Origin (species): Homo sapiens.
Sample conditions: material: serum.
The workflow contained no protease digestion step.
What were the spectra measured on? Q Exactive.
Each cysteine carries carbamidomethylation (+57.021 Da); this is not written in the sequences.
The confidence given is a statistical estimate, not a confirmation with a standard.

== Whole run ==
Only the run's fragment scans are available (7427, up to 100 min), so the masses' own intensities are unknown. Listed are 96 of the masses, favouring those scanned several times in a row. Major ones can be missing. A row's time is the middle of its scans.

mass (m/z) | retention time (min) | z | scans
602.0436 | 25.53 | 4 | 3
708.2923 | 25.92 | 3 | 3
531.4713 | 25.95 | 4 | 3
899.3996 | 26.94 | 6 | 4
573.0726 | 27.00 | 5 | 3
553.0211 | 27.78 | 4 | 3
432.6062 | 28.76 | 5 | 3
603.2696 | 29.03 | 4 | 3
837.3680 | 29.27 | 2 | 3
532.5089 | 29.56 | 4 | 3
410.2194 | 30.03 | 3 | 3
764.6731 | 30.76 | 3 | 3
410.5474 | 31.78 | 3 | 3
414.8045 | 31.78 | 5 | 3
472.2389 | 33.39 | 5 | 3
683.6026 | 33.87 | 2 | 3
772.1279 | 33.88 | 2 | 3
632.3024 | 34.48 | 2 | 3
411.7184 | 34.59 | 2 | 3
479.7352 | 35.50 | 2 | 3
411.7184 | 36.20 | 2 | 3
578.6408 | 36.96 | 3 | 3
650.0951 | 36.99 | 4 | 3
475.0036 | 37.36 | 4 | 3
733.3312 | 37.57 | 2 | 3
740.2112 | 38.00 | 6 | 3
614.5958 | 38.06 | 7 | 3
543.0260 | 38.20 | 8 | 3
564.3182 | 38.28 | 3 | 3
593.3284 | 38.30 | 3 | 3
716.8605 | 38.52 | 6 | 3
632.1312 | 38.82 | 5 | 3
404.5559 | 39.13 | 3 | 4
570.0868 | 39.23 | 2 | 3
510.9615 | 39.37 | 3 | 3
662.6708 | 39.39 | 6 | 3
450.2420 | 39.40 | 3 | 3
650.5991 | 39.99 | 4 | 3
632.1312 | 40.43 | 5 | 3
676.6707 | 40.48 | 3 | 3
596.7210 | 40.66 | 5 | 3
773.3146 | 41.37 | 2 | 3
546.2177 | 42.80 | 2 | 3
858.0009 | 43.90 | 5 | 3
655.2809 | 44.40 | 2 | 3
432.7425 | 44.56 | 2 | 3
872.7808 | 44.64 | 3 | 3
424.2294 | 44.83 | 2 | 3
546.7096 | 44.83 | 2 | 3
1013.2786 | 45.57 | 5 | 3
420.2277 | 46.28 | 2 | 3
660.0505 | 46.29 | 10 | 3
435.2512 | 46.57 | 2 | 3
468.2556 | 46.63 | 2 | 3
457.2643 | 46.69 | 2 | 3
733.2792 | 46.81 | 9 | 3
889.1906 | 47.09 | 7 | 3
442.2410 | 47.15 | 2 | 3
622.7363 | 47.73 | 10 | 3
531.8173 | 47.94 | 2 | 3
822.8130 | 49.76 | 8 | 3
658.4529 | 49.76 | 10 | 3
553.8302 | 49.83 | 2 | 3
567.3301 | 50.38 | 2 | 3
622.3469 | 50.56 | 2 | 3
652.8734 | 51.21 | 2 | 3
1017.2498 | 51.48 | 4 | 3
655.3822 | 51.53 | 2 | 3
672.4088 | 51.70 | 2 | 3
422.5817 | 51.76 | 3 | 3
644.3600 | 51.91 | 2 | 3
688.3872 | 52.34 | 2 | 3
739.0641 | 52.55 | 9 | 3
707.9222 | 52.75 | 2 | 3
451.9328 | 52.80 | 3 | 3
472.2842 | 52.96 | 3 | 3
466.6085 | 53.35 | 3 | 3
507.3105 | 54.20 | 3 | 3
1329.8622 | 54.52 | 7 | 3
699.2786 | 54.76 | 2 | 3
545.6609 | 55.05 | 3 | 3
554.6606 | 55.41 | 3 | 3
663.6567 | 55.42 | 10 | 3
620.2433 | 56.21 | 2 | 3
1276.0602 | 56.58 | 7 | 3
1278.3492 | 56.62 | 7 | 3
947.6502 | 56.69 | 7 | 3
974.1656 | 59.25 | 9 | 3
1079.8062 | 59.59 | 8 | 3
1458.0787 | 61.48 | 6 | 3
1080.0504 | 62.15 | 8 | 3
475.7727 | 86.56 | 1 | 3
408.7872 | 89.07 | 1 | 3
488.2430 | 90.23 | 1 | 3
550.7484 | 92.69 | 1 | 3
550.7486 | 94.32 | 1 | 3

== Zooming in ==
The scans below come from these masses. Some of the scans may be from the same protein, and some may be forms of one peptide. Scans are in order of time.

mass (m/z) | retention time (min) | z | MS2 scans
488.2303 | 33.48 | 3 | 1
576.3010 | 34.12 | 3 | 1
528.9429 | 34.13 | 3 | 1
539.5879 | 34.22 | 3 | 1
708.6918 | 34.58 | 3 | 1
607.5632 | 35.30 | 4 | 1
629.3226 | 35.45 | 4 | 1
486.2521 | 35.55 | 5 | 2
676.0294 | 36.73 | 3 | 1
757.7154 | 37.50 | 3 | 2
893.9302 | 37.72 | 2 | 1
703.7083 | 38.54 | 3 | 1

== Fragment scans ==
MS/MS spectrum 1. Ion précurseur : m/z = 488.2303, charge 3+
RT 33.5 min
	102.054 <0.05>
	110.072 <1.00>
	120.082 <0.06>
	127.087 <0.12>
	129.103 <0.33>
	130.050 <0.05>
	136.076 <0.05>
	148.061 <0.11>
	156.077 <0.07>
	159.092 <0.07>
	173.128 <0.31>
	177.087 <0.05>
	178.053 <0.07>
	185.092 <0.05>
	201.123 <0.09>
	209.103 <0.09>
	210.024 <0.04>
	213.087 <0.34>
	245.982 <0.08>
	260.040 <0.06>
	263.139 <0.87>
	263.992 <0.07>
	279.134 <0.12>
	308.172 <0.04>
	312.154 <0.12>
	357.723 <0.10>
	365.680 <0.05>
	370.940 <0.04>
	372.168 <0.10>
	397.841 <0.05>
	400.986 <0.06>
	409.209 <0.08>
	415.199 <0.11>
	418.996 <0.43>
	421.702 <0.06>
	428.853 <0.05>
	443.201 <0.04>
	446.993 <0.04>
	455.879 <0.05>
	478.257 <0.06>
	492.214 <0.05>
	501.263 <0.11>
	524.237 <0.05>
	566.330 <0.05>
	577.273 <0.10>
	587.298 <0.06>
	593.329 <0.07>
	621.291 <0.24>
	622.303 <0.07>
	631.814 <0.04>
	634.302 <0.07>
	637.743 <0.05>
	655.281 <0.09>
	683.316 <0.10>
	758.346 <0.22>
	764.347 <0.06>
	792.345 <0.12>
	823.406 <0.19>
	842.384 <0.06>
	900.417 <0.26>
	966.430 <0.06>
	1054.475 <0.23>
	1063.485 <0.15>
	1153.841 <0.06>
Best match: PPDVPDHAAYHPF
Conf.: very strong, 99%
Protein: Inter-alpha-trypsin inhibitor heavy chain H4 (ITIH4, Q14624)
What each peak is:
* 263.14 = y2 +PF
* 634.30 = y5 +AYH
* 421.70 = y7(2+) +HA
* 1054.48 = y9 +PD
* 577.27 = y10(2+) +V
* 683.32 = y12(2+) +PD
* 455.88 = y12(3+)
* 409.21 = b4
* 621.29 = b6 +PD
* 758.35 = b7 +H
* 415.20 = b8(2+) +A
* 900.42 = b9 +A
* 1063.49 = b10 +Y
* 185.09 = int(PD-CO)
* 209.10 = int(HA)
* 213.09 = int(PD)
* 312.15 = int(PDV)
* 372.17 = int(AYH)
* 443.20 = int(HAAY)
* 524.24 = int(PDVPD)
* 655.28 = int(PDHAAY)
* 110.07 = Imm-H
* 120.08 = Imm-F
* 136.08 = Imm-Y

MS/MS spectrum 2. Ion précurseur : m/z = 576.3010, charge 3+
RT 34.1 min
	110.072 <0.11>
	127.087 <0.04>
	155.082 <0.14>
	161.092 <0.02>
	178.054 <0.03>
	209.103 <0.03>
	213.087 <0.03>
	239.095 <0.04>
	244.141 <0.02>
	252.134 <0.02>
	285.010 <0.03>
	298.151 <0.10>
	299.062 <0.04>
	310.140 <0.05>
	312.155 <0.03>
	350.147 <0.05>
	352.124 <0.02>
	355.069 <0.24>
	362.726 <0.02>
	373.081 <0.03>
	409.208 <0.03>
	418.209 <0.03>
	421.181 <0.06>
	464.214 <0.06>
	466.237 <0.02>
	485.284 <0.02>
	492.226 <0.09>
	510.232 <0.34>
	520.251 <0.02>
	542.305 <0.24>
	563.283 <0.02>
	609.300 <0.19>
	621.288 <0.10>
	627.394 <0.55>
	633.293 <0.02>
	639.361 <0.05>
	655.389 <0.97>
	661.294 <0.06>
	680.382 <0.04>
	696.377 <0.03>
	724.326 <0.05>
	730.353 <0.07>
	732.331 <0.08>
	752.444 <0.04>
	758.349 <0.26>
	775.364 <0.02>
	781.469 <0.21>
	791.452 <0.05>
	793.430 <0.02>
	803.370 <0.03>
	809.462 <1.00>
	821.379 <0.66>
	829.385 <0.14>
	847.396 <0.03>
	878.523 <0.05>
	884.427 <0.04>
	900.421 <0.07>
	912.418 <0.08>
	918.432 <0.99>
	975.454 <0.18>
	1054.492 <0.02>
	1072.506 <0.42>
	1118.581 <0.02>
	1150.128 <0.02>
Best match: SRQLGLPGPPDVPDHAA
Conf.: very strong, 99%
Protein: Inter-alpha-trypsin inhibitor heavy chain H4 (ITIH4, Q14624)
What each peak is:
* 161.09 = y2 +AA
* 298.15 = y3 +H
* 510.23 = y5 +PD
* 609.30 = y6 +V
* 724.33 = y7 +D
* 821.38 = y8 +P
* 918.43 = y9 +P
* 975.45 = y10 +G
* 1072.51 = y11 +P
* 244.14 = b2 +SR
* 485.28 = b4 +QL
* 542.31 = b5 +G
* 655.39 = b6 +L
* 752.44 = b7 +P
* 809.46 = b8 +G
* 803.37 = y8-H2O
* 900.42 = y9-H2O
* 1054.49 = y11-H2O
* 791.45 = b8-H2O
* 627.39 = a6
* 781.47 = a8
* 127.09 = int(PG-CO)
* 155.08 = int(PG)
* 209.10 = int(HA)
* 213.09 = int(PD)
* 252.13 = int(PGP)
* 310.14 = int(PPD)
* 312.16 = int(PDV)
* 350.15 = int(PDH)
* 409.21 = int(PPDV)
* 421.18 = int(PDHA)
* 464.21 = int(PGPPD)
* 563.28 = int(PGPPDV)
* 621.29 = int(PPDVPD)
* 661.29 = int(PDVPDH)
* 110.07 = Imm-H

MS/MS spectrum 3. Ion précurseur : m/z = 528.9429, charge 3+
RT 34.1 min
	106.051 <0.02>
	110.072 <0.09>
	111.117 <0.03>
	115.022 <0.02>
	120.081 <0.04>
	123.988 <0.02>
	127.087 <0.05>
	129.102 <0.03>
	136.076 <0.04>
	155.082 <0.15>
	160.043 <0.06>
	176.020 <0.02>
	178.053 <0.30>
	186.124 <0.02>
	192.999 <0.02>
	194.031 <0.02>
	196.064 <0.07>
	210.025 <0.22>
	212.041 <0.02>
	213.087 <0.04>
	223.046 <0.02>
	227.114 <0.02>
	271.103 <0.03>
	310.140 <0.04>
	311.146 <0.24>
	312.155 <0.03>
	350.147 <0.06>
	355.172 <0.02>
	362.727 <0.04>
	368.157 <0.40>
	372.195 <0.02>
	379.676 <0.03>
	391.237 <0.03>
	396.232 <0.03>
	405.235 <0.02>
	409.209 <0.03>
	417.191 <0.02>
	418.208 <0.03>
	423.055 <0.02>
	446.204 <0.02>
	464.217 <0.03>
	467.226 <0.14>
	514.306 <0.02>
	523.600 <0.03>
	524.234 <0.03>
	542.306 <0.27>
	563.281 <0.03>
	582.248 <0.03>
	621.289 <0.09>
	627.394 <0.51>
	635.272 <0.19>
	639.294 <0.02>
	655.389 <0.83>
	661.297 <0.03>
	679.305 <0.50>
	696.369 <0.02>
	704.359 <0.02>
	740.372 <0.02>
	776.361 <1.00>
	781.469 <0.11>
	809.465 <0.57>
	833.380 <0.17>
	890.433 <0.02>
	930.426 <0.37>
Compared with scan 2, the neutral mass is about 142.07 Da lighter. Shared peaks include scan 2's b5, b6 and b8. Moved by the same mass: that scan's y5 to 368.16 (y3 here), y6 to 467.23 (y4 here), y7 to 582.25 (y5 here), y8 to 679.31 (y6 here), y9 to 776.36 (y7 here).
Best match: SRQLGLPGPPDVPDH
Conf.: very strong, 99%
Protein: Inter-alpha-trypsin inhibitor heavy chain H4 (ITIH4, Q14624)
What each peak is:
* 271.10 = y2 +DH
* 368.16 = y3 +P
* 467.23 = y4 +V
* 582.25 = y5 +D
* 679.31 = y6 +P
* 776.36 = y7 +P
* 833.38 = y8 +G
* 417.19 = y8(2+)
* 930.43 = y9 +P
* 372.20 = b3 +SRQ
* 542.31 = b5 +LG
* 655.39 = b6 +L
* 809.47 = b8 +PG
* 405.24 = b8(2+)
* 350.15 = y3-H2O
* 661.30 = y6-H2O
* 379.68 = y7-H2O(2+)
* 227.11 = b2-NH3
* 355.17 = b3-NH3
* 396.23 = b8-H2O(2+)
* 514.31 = a5
* 627.39 = a6
* 781.47 = a8
* 127.09 = int(PG-CO)
* 155.08 = int(PG)
* 213.09 = int(PD)
* 310.14 = int(PPD)
* 312.16 = int(PDV)
* 409.21 = int(PPDV)
* 464.22 = int(PGPPD)
* 524.23 = int(PDVPD)
* 563.28 = int(PGPPDV)
* 621.29 = int(PPDVPD)
* 110.07 = Imm-H

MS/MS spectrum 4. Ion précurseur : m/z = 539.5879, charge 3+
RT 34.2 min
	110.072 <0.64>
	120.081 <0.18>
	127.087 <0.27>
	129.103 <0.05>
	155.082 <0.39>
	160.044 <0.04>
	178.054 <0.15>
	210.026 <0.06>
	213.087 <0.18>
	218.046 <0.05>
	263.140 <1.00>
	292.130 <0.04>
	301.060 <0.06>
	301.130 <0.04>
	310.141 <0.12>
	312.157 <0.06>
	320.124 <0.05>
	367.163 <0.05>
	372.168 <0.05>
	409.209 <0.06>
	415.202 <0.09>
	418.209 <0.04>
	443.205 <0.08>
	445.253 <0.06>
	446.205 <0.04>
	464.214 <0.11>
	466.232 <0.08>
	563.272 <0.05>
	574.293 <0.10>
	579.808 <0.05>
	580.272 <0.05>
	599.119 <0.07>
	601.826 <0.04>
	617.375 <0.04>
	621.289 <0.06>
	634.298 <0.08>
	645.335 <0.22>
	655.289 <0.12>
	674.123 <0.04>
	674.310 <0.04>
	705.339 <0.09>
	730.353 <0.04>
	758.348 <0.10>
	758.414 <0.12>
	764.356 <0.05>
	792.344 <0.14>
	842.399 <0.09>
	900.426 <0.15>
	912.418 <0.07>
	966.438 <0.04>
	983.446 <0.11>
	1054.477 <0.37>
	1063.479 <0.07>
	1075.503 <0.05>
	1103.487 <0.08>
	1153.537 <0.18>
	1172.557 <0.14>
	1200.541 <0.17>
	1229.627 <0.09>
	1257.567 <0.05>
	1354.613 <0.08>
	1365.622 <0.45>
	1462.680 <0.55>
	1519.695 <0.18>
Compared with scan 1, this peptide measures about 154.07 Da heavier. The peaks in common include that scan's y2 and y5. Shifted by that mass: that scan's b4 to 563.27 (b6 here), b7 to 912.42 (b9 here), b9 to 1054.48 (b11 here).
Best match: PGPPDVPDHAAYHPF
Conf.: very strong, 99%
Protein: Inter-alpha-trypsin inhibitor heavy chain H4 (ITIH4, Q14624)
What each peak is:
* 263.14 = y2 +PF
* 634.30 = y5 +AYH
* 705.34 = y6 +A
* 842.40 = y7 +H
* 1153.54 = y10 +VPD
* 1365.62 = y12 +PD
* 1462.68 = y13 +P
* 1519.70 = y14 +G
* 155.08 = b2 +PG
* 464.21 = b5 +PPD
* 563.27 = b6 +V
* 912.42 = b9 +PDH
* 983.45 = b10 +A
* 1054.48 = b11 +A
* 1354.61 = b13 +YH
* 674.31 = y12-H2O(2+)
* 446.21 = b5-H2O
* 127.09 = a2
* 213.09 = int(PD)
* 301.13 = int(YH)
* 310.14 = int(PPD)
* 312.16 = int(PDV)
* 367.16 = int(GPPD)
* 372.17 = int(AYH)
* 409.21 = int(PPDV)
* 443.21 = int(HAAY)
* 621.29 = int(PPDVPD)
* 110.07 = Imm-H
* 120.08 = Imm-F

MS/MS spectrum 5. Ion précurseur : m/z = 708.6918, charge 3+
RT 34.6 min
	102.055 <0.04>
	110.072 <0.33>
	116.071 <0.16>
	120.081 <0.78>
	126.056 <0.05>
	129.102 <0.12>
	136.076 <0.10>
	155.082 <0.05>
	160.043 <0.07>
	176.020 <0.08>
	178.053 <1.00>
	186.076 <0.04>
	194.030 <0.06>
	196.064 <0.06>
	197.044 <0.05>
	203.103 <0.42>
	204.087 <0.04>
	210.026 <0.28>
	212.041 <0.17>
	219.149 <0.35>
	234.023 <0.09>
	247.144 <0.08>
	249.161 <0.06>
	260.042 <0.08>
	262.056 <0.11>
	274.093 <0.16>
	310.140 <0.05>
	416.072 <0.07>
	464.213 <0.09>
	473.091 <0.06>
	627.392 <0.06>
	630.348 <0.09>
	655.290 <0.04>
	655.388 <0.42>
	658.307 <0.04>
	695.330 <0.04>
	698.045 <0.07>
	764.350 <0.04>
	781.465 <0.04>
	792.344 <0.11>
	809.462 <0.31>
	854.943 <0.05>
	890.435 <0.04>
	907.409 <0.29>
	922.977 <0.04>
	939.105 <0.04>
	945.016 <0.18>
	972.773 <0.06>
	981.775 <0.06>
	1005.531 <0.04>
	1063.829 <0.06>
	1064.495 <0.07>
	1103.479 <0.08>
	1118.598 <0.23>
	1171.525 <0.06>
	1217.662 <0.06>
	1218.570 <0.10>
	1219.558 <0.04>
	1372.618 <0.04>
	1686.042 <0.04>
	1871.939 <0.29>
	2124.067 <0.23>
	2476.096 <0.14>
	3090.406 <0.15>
Compared with scan 2, this peptide measures about 397.17 Da heavier. Recurring here: that scan's b6 and b8. Shifted by that mass: that scan's y3 to 695.33 (y6 here), y5 to 907.41 (y8 here), y10 to 1372.62 (y13 here).
Best match: SRQLGLPGPPDVPDHAAYHP
Conf.: very strong, 99%
Protein: Inter-alpha-trypsin inhibitor heavy chain H4 (ITIH4, Q14624)
What each peak is:
* 116.07 = y1 +P
* 695.33 = y6
* 907.41 = y8 +PD
* 658.31 = y12(2+)
* 1372.62 = y13 +G
* 655.39 = b6
* 809.46 = b8 +PG
* 1118.60 = b11 +PPD
* 1217.66 = b12 +V
* 854.94 = b17(2+)
* 1871.94 = b18 +Y
* 792.34 = y7-H2O
* 627.39 = a6
* 781.47 = a8
* 2124.07 = parent
* 310.14 = int(PPD)
* 464.21 = int(PGPPD)
* 110.07 = Imm-H
* 136.08 = Imm-Y

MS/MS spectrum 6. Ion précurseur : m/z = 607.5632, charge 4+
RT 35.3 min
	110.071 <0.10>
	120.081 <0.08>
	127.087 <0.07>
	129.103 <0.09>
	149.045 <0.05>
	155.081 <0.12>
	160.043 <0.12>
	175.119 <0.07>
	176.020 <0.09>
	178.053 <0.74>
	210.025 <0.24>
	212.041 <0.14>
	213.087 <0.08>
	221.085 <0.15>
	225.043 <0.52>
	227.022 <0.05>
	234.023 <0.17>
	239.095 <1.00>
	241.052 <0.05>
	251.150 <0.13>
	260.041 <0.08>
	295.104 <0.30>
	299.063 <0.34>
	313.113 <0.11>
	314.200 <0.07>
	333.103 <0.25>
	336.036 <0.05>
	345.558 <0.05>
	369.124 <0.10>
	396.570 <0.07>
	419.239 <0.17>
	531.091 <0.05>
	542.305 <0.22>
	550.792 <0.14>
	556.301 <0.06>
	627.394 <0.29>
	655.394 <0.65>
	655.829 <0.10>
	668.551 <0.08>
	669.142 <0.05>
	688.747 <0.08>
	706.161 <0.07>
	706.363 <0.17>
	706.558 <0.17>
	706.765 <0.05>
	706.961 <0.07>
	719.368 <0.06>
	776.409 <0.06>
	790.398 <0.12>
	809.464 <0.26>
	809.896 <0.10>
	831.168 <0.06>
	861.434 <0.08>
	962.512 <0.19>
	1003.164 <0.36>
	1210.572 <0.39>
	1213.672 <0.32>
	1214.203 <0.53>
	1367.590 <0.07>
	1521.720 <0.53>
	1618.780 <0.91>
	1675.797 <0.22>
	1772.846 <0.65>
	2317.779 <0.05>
Compared with scan 5, this peptide measures about 303.17 Da heavier. Shared peaks include scan 5's b6 and b8. Moved by the same mass, divided by the ion's charge: that scan's y1 to 419.24 (y3 here), y8 to 1210.57 (y10 here), y12(2+) to 809.90 (y14(2+) here), y13 to 1675.80 (y15 here).
Best match: SRQLGLPGPPDVPDHAAYHPFR
Conf.: very strong, 99%
Protein: Inter-alpha-trypsin inhibitor heavy chain H4 (ITIH4, Q14624)
What each peak is:
* 175.12 = y1 +R
* 419.24 = y3 +PF
* 556.30 = y4 +H
* 719.37 = y5 +Y
* 790.40 = y6 +A
* 861.43 = y7 +A
* 1210.57 = y10 +PDH
* 1521.72 = y13 +PDV
* 1618.78 = y14 +P
* 809.90 = y14(2+)
* 1675.80 = y15 +G
* 1772.85 = y16 +P
* 542.31 = b5
* 655.39 = b6 +L
* 809.46 = b8 +PG
* 550.79 = b11-H2O(2+)
* 706.36 = b14-H2O(2+)
* 627.39 = a6
* 110.07 = Imm-H
* 120.08 = Imm-F

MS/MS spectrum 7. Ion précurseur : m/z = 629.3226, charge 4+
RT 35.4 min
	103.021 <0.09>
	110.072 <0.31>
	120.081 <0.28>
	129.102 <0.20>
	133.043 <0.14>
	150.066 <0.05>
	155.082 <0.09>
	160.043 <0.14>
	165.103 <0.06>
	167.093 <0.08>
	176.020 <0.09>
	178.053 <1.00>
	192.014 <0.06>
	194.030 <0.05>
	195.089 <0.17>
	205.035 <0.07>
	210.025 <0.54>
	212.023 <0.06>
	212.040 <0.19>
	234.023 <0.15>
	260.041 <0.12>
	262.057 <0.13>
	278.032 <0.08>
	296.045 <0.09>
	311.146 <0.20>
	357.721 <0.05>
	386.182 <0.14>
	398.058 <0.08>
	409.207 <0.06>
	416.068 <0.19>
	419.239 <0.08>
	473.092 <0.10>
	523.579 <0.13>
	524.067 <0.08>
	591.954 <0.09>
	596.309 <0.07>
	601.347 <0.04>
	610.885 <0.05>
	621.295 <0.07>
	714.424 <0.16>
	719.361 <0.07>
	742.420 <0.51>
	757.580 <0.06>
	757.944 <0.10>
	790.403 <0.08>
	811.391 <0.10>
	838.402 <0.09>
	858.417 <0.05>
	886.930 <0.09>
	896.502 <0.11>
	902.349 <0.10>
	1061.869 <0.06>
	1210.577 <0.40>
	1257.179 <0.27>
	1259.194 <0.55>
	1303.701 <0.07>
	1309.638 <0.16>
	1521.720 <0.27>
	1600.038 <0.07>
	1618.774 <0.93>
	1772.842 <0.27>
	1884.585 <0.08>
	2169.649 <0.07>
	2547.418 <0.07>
Against scan 6, the neutral mass is about 87.04 Da heavier. The peaks in common include that scan's y3, y5, y6, y10, y13, y14 and y16. Shifted by that mass: scan 6's b6 to 742.42 (b7 here), b8 to 896.50 (b9 here).
Best match: SSRQLGLPGPPDVPDHAAYHPFR
Conf.: strong, 90%
Protein: Inter-alpha-trypsin inhibitor heavy chain H4 (ITIH4, Q14624)
What each peak is:
* 419.24 = y3 +PFR
* 719.36 = y5 +YH
* 790.40 = y6 +A
* 1210.58 = y10
* 1309.64 = y11 +V
* 1521.72 = y13 +PD
* 1618.77 = y14 +P
* 838.40 = y15(2+) +G
* 1772.84 = y16 +P
* 886.93 = y16(2+)
* 742.42 = b7
* 896.50 = b9 +PG
* 714.42 = a7
* 409.21 = int(PPDV)
* 110.07 = Imm-H
* 120.08 = Imm-F

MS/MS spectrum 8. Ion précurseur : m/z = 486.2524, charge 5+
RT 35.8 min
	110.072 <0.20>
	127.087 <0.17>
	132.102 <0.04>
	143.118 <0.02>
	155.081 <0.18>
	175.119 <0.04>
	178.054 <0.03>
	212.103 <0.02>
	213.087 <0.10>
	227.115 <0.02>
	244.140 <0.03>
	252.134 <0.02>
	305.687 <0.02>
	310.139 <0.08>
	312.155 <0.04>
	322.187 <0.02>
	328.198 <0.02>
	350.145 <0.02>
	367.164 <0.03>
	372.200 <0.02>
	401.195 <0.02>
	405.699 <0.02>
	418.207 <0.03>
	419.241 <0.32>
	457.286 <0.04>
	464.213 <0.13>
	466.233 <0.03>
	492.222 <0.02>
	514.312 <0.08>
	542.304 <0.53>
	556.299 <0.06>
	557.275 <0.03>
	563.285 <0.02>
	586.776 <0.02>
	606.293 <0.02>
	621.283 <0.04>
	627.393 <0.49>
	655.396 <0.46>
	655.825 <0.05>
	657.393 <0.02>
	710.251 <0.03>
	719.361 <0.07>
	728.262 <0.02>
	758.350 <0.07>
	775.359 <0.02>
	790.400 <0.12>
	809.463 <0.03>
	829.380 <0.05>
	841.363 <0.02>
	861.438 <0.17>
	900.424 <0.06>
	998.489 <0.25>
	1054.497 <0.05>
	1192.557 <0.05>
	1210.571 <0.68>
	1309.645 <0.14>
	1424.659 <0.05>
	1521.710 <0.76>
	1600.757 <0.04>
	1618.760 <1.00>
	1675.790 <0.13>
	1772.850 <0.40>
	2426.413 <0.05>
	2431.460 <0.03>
Same neutral mass as scan 6, at another charge. Recurring here: scan 6's y3, y4, y5, y6, y7, y10, y15 and y16.
Best match: SRQLGLPGPPDVPDHAAYHPFR
Conf.: very strong, 99%
Protein: Inter-alpha-trypsin inhibitor heavy chain H4 (ITIH4, Q14624)
What each peak is:
* 175.12 = y1 +R
* 322.19 = y2 +F
* 419.24 = y3 +P
* 556.30 = y4 +H
* 719.36 = y5 +Y
* 790.40 = y6 +A
* 861.44 = y7 +A
* 998.49 = y8 +H
* 1210.57 = y10 +PD
* 1309.65 = y11 +V
* 1424.66 = y12 +D
* 1675.79 = y15 +GPP
* 1772.85 = y16 +P
* 244.14 = b2 +SR
* 372.20 = b3 +Q
* 542.30 = b5 +LG
* 328.20 = b6(2+) +L
* 809.46 = b8 +PG
* 1192.56 = y10-H2O
* 1600.76 = y14-H2O
* 227.12 = b2-NH3
* 514.31 = a5
* 127.09 = int(PG-CO)
* 155.08 = int(PG)
* 213.09 = int(PD)
* 252.13 = int(PGP)
* 310.14 = int(PPD)
* 312.16 = int(PDV)
* 350.15 = int(PDH)
* 464.21 = int(PGPPD)
* 492.22 = int(PDHAA)
* 563.29 = int(PGPPDV)
* 621.28 = int(PPDVPD)
* 110.07 = Imm-H

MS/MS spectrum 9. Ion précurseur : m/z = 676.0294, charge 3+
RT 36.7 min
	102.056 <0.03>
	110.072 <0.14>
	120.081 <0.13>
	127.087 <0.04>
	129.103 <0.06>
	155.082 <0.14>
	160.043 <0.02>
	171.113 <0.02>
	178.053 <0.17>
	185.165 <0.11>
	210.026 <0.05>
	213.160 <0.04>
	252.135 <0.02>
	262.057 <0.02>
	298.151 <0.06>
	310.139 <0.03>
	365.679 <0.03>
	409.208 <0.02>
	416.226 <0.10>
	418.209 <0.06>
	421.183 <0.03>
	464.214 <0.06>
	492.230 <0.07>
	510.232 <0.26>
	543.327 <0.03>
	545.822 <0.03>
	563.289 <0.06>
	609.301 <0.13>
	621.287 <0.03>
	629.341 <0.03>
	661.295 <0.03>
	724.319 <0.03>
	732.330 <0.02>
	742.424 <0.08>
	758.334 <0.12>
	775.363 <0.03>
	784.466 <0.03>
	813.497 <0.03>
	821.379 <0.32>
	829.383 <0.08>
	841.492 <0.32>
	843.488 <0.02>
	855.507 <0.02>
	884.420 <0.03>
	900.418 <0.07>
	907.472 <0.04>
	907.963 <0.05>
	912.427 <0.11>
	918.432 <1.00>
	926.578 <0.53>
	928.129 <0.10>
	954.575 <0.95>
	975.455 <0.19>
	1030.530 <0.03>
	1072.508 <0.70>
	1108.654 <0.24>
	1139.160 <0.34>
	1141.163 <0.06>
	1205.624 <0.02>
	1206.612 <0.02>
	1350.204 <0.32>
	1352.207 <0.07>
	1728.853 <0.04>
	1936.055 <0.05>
Against scan 2, this peptide measures about 299.19 Da heavier. The peaks in common include that scan's y3, y5, y6, y8, y9, y10 and y11. Shifted by that mass: that scan's b2 to 543.33 (b5 here), b4 to 784.47 (b7 here), b5 to 841.49 (b8 here), b6 to 954.58 (b9 here), b8 to 1108.65 (b11 here).
Best match: VLSSRQLGLPGPPDVPDHAA
Conf.: very strong, 99%
Protein: Inter-alpha-trypsin inhibitor heavy chain H4 (ITIH4, Q14624)
What each peak is:
* 298.15 = y3 +HAA
* 510.23 = y5 +PD
* 609.30 = y6 +V
* 821.38 = y8 +PD
* 918.43 = y9 +P
* 975.46 = y10 +G
* 1072.51 = y11 +P
* 907.47 = y18(2+)
* 213.16 = b2 +VL
* 543.33 = b5 +SSR
* 784.47 = b7 +QL
* 841.49 = b8 +G
* 954.58 = b9 +L
* 1108.65 = b11 +PG
* 900.42 = y9-H2O
* 545.82 = b11-H2O(2+)
* 185.17 = a2
* 813.50 = a8
* 926.58 = a9
* 127.09 = int(PG-CO)
* 155.08 = int(PG)
* 171.11 = int(LG)
* 252.14 = int(PGP)
* 310.14 = int(PPD)
* 409.21 = int(PPDV)
* 421.18 = int(PDHA)
* 464.21 = int(PGPPD)
* 621.29 = int(PPDVPD)
* 661.30 = int(PDVPDH)
* 110.07 = Imm-H

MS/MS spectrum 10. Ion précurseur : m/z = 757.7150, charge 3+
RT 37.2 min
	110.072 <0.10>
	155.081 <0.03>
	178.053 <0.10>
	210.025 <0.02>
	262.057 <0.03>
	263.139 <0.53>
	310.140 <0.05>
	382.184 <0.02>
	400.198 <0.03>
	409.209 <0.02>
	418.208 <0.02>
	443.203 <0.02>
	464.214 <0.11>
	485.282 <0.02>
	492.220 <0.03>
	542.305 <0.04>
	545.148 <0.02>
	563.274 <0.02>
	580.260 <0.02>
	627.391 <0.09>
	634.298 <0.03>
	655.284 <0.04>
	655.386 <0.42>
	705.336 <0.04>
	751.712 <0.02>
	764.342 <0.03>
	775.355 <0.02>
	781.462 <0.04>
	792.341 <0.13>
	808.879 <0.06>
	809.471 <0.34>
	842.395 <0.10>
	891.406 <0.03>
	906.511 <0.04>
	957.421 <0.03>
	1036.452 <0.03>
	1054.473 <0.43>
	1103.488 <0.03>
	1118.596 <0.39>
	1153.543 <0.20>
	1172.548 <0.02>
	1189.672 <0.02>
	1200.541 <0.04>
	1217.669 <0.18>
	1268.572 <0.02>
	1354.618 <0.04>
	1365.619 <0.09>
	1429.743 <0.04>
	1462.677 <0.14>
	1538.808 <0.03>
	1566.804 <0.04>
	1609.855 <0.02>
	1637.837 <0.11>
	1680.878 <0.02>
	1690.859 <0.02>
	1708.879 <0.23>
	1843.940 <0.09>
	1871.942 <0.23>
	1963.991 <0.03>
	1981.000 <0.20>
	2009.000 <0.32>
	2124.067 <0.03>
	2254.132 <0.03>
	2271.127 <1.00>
Against scan 5, this peptide measures about 147.07 Da heavier. Recurring here: scan 5's b6, b8, b11, b12 and b18. Moved by the same mass: that scan's y1 to 263.14 (y2 here), y6 to 842.40 (y7 here), y8 to 1054.47 (y9 here).
Best match: SRQLGLPGPPDVPDHAAYHPF
Conf.: very strong, 99%
Protein: Inter-alpha-trypsin inhibitor heavy chain H4 (ITIH4, Q14624)
What each peak is:
* 263.14 = y2 +PF
* 400.20 = y3 +H
* 634.30 = y5 +AY
* 705.34 = y6 +A
* 842.40 = y7 +H
* 957.42 = y8 +D
* 1054.47 = y9 +P
* 1153.54 = y10 +V
* 1268.57 = y11 +D
* 1365.62 = y12 +P
* 1462.68 = y13 +P
* 808.88 = y15(2+) +PG
* 485.28 = b4
* 542.31 = b5 +G
* 655.39 = b6 +L
* 809.47 = b8 +PG
* 906.51 = b9 +P
* 1118.60 = b11 +PD
* 1217.67 = b12 +V
* 1429.74 = b14 +PD
* 1566.80 = b15 +H
* 1637.84 = b16 +A
* 1708.88 = b17 +A
* 1871.94 = b18 +Y
* 2009.00 = b19 +H
* 1690.86 = b17-H2O
* 627.39 = a6
* 1189.67 = a12
* 1538.81 = a15
* 1609.86 = a16
* 1680.88 = a17
* 1843.94 = a18
* 1981.00 = a19
* 751.71 = parent-H2O(3+)
* 2271.13 = parent
* 155.08 = int(PG)
* 310.14 = int(PPD)
* 409.21 = int(PPDV)
* 443.20 = int(HAAY)
* 464.21 = int(PGPPD)
* 492.22 = int(PDHAA)
* 655.28 = int(PDHAAY)
* 110.07 = Imm-H

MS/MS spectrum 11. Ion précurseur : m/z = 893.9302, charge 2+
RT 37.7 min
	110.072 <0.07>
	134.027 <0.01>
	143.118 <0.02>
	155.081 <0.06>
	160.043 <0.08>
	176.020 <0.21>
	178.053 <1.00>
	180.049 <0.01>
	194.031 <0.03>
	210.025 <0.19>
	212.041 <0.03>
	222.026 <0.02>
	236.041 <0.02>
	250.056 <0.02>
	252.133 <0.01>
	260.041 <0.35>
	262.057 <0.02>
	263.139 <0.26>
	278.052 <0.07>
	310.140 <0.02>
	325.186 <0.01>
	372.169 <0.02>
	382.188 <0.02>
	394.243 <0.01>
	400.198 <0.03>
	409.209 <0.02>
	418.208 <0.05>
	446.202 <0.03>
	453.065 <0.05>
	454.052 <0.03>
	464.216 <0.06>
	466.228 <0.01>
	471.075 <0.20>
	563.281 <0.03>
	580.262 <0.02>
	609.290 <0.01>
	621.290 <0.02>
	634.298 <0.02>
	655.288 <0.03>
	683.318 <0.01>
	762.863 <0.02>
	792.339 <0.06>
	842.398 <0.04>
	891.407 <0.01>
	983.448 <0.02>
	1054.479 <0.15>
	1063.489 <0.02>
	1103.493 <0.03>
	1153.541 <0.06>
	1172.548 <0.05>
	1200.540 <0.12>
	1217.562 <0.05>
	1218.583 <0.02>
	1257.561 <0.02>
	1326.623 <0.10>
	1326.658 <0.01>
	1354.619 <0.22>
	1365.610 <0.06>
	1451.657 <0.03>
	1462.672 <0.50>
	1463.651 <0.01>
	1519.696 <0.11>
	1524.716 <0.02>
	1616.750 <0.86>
Against scan 4, the neutral mass is about 170.10 Da heavier. The peaks in common include scan 4's y2, y5, y7, y12, y13 and y14. Shifted by that mass: scan 4's b2 to 325.19 (b4 here), b13 to 1524.72 (b15 here).
Best match: GLPGPPDVPDHAAYHPF
Conf.: very strong, 99%
Protein: Inter-alpha-trypsin inhibitor heavy chain H4 (ITIH4, Q14624)
What each peak is:
* 263.14 = y2 +PF
* 400.20 = y3 +H
* 634.30 = y5 +AY
* 842.40 = y7 +HA
* 1054.48 = y9 +PD
* 1365.61 = y12 +PDV
* 683.32 = y12(2+)
* 1462.67 = y13 +P
* 1519.70 = y14 +G
* 1616.75 = y15 +P
* 325.19 = b4
* 1524.72 = b15
* 762.86 = b15(2+)
* 382.19 = y3-H2O
* 143.12 = a2
* 252.13 = int(PGP)
* 310.14 = int(PPD)
* 372.17 = int(AYH)
* 409.21 = int(PPDV)
* 464.22 = int(PGPPD)
* 563.28 = int(PGPPDV)
* 621.29 = int(PPDVPD)
* 110.07 = Imm-H

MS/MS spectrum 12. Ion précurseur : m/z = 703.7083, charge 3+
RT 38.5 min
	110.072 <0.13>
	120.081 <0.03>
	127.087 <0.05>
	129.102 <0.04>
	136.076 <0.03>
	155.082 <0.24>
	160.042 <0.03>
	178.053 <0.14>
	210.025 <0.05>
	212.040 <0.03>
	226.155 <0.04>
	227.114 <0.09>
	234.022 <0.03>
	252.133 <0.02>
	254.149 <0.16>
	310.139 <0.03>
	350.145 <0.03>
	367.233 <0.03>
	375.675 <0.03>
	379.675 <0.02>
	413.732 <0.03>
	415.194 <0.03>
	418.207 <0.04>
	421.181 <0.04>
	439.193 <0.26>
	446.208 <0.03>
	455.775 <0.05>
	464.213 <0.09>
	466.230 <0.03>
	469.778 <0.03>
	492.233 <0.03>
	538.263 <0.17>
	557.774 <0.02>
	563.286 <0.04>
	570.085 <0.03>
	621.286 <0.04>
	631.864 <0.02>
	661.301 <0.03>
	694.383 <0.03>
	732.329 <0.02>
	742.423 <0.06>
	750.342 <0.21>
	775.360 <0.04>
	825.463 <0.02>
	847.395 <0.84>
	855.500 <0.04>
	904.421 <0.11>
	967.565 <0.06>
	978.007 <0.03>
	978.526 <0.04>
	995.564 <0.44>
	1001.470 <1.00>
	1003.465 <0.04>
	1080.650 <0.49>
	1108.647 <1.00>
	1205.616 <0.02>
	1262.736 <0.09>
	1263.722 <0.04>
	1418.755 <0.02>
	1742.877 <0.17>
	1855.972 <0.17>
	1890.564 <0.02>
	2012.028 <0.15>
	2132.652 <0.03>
Best match: PGVLSSRQLGLPGPPDVPDHA
Conf.: very strong, 99%
Protein: Inter-alpha-trypsin inhibitor heavy chain H4 (ITIH4, Q14624)
What each peak is:
* 227.11 = y2 +HA
* 439.19 = y4 +PD
* 538.26 = y5 +V
* 750.34 = y7 +PD
* 375.68 = y7(2+)
* 847.40 = y8 +P
* 904.42 = y9 +G
* 1001.47 = y10 +P
* 557.77 = y11(2+) +L
* 1742.88 = y17
* 1855.97 = y18 +L
* 155.08 = b2 +PG
* 254.15 = b3 +V
* 367.23 = b4 +L
* 825.46 = b8
* 469.78 = b9(2+) +L
* 995.56 = b10 +G
* 1108.65 = b11 +L
* 1262.74 = b13 +PG
* 631.86 = b13(2+)
* 421.18 = y4-H2O
* 732.33 = y7-H2O
* 415.19 = y8-H2O(2+)
* 492.23 = y10-H2O(2+)
* 978.53 = b10-NH3
* 127.09 = a2
* 226.16 = a3
* 967.57 = a10
* 1080.65 = a11
* 252.13 = int(PGP)
* 310.14 = int(PPD)
* 350.15 = int(PDH)
* 464.21 = int(PGPPD)
* 563.29 = int(PGPPDV)
* 621.29 = int(PPDVPD)
* 110.07 = Imm-H

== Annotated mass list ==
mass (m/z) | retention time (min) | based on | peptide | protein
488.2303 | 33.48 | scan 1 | PPDVPDHAAYHPF | ITIH4
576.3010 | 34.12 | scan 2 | SRQLGLPGPPDVPDHAA | ITIH4
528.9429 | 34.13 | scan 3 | SRQLGLPGPPDVPDH | ITIH4
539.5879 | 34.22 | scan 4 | PGPPDVPDHAAYHPF | ITIH4
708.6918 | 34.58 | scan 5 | SRQLGLPGPPDVPDHAAYHP | ITIH4
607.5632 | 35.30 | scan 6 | SRQLGLPGPPDVPDHAAYHPFR | ITIH4
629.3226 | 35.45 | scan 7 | SSRQLGLPGPPDVPDHAAYHPFR | ITIH4
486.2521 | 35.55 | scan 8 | SRQLGLPGPPDVPDHAAYHPFR | ITIH4
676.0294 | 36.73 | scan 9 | VLSSRQLGLPGPPDVPDHAA | ITIH4
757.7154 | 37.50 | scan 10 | SRQLGLPGPPDVPDHAAYHPF | ITIH4
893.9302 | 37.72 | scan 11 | GLPGPPDVPDHAAYHPF | ITIH4
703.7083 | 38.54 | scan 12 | PGVLSSRQLGLPGPPDVPDHA | ITIH4

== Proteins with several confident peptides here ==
- Scans 1, 2, 3, 4, 5, 6, 7, 8, 9, 10, 11 and 12: 11 peptides of Inter-alpha-trypsin inhibitor heavy chain H4 (ITIH4, Q14624). These scans cover residues 662-688 of its 930 residues.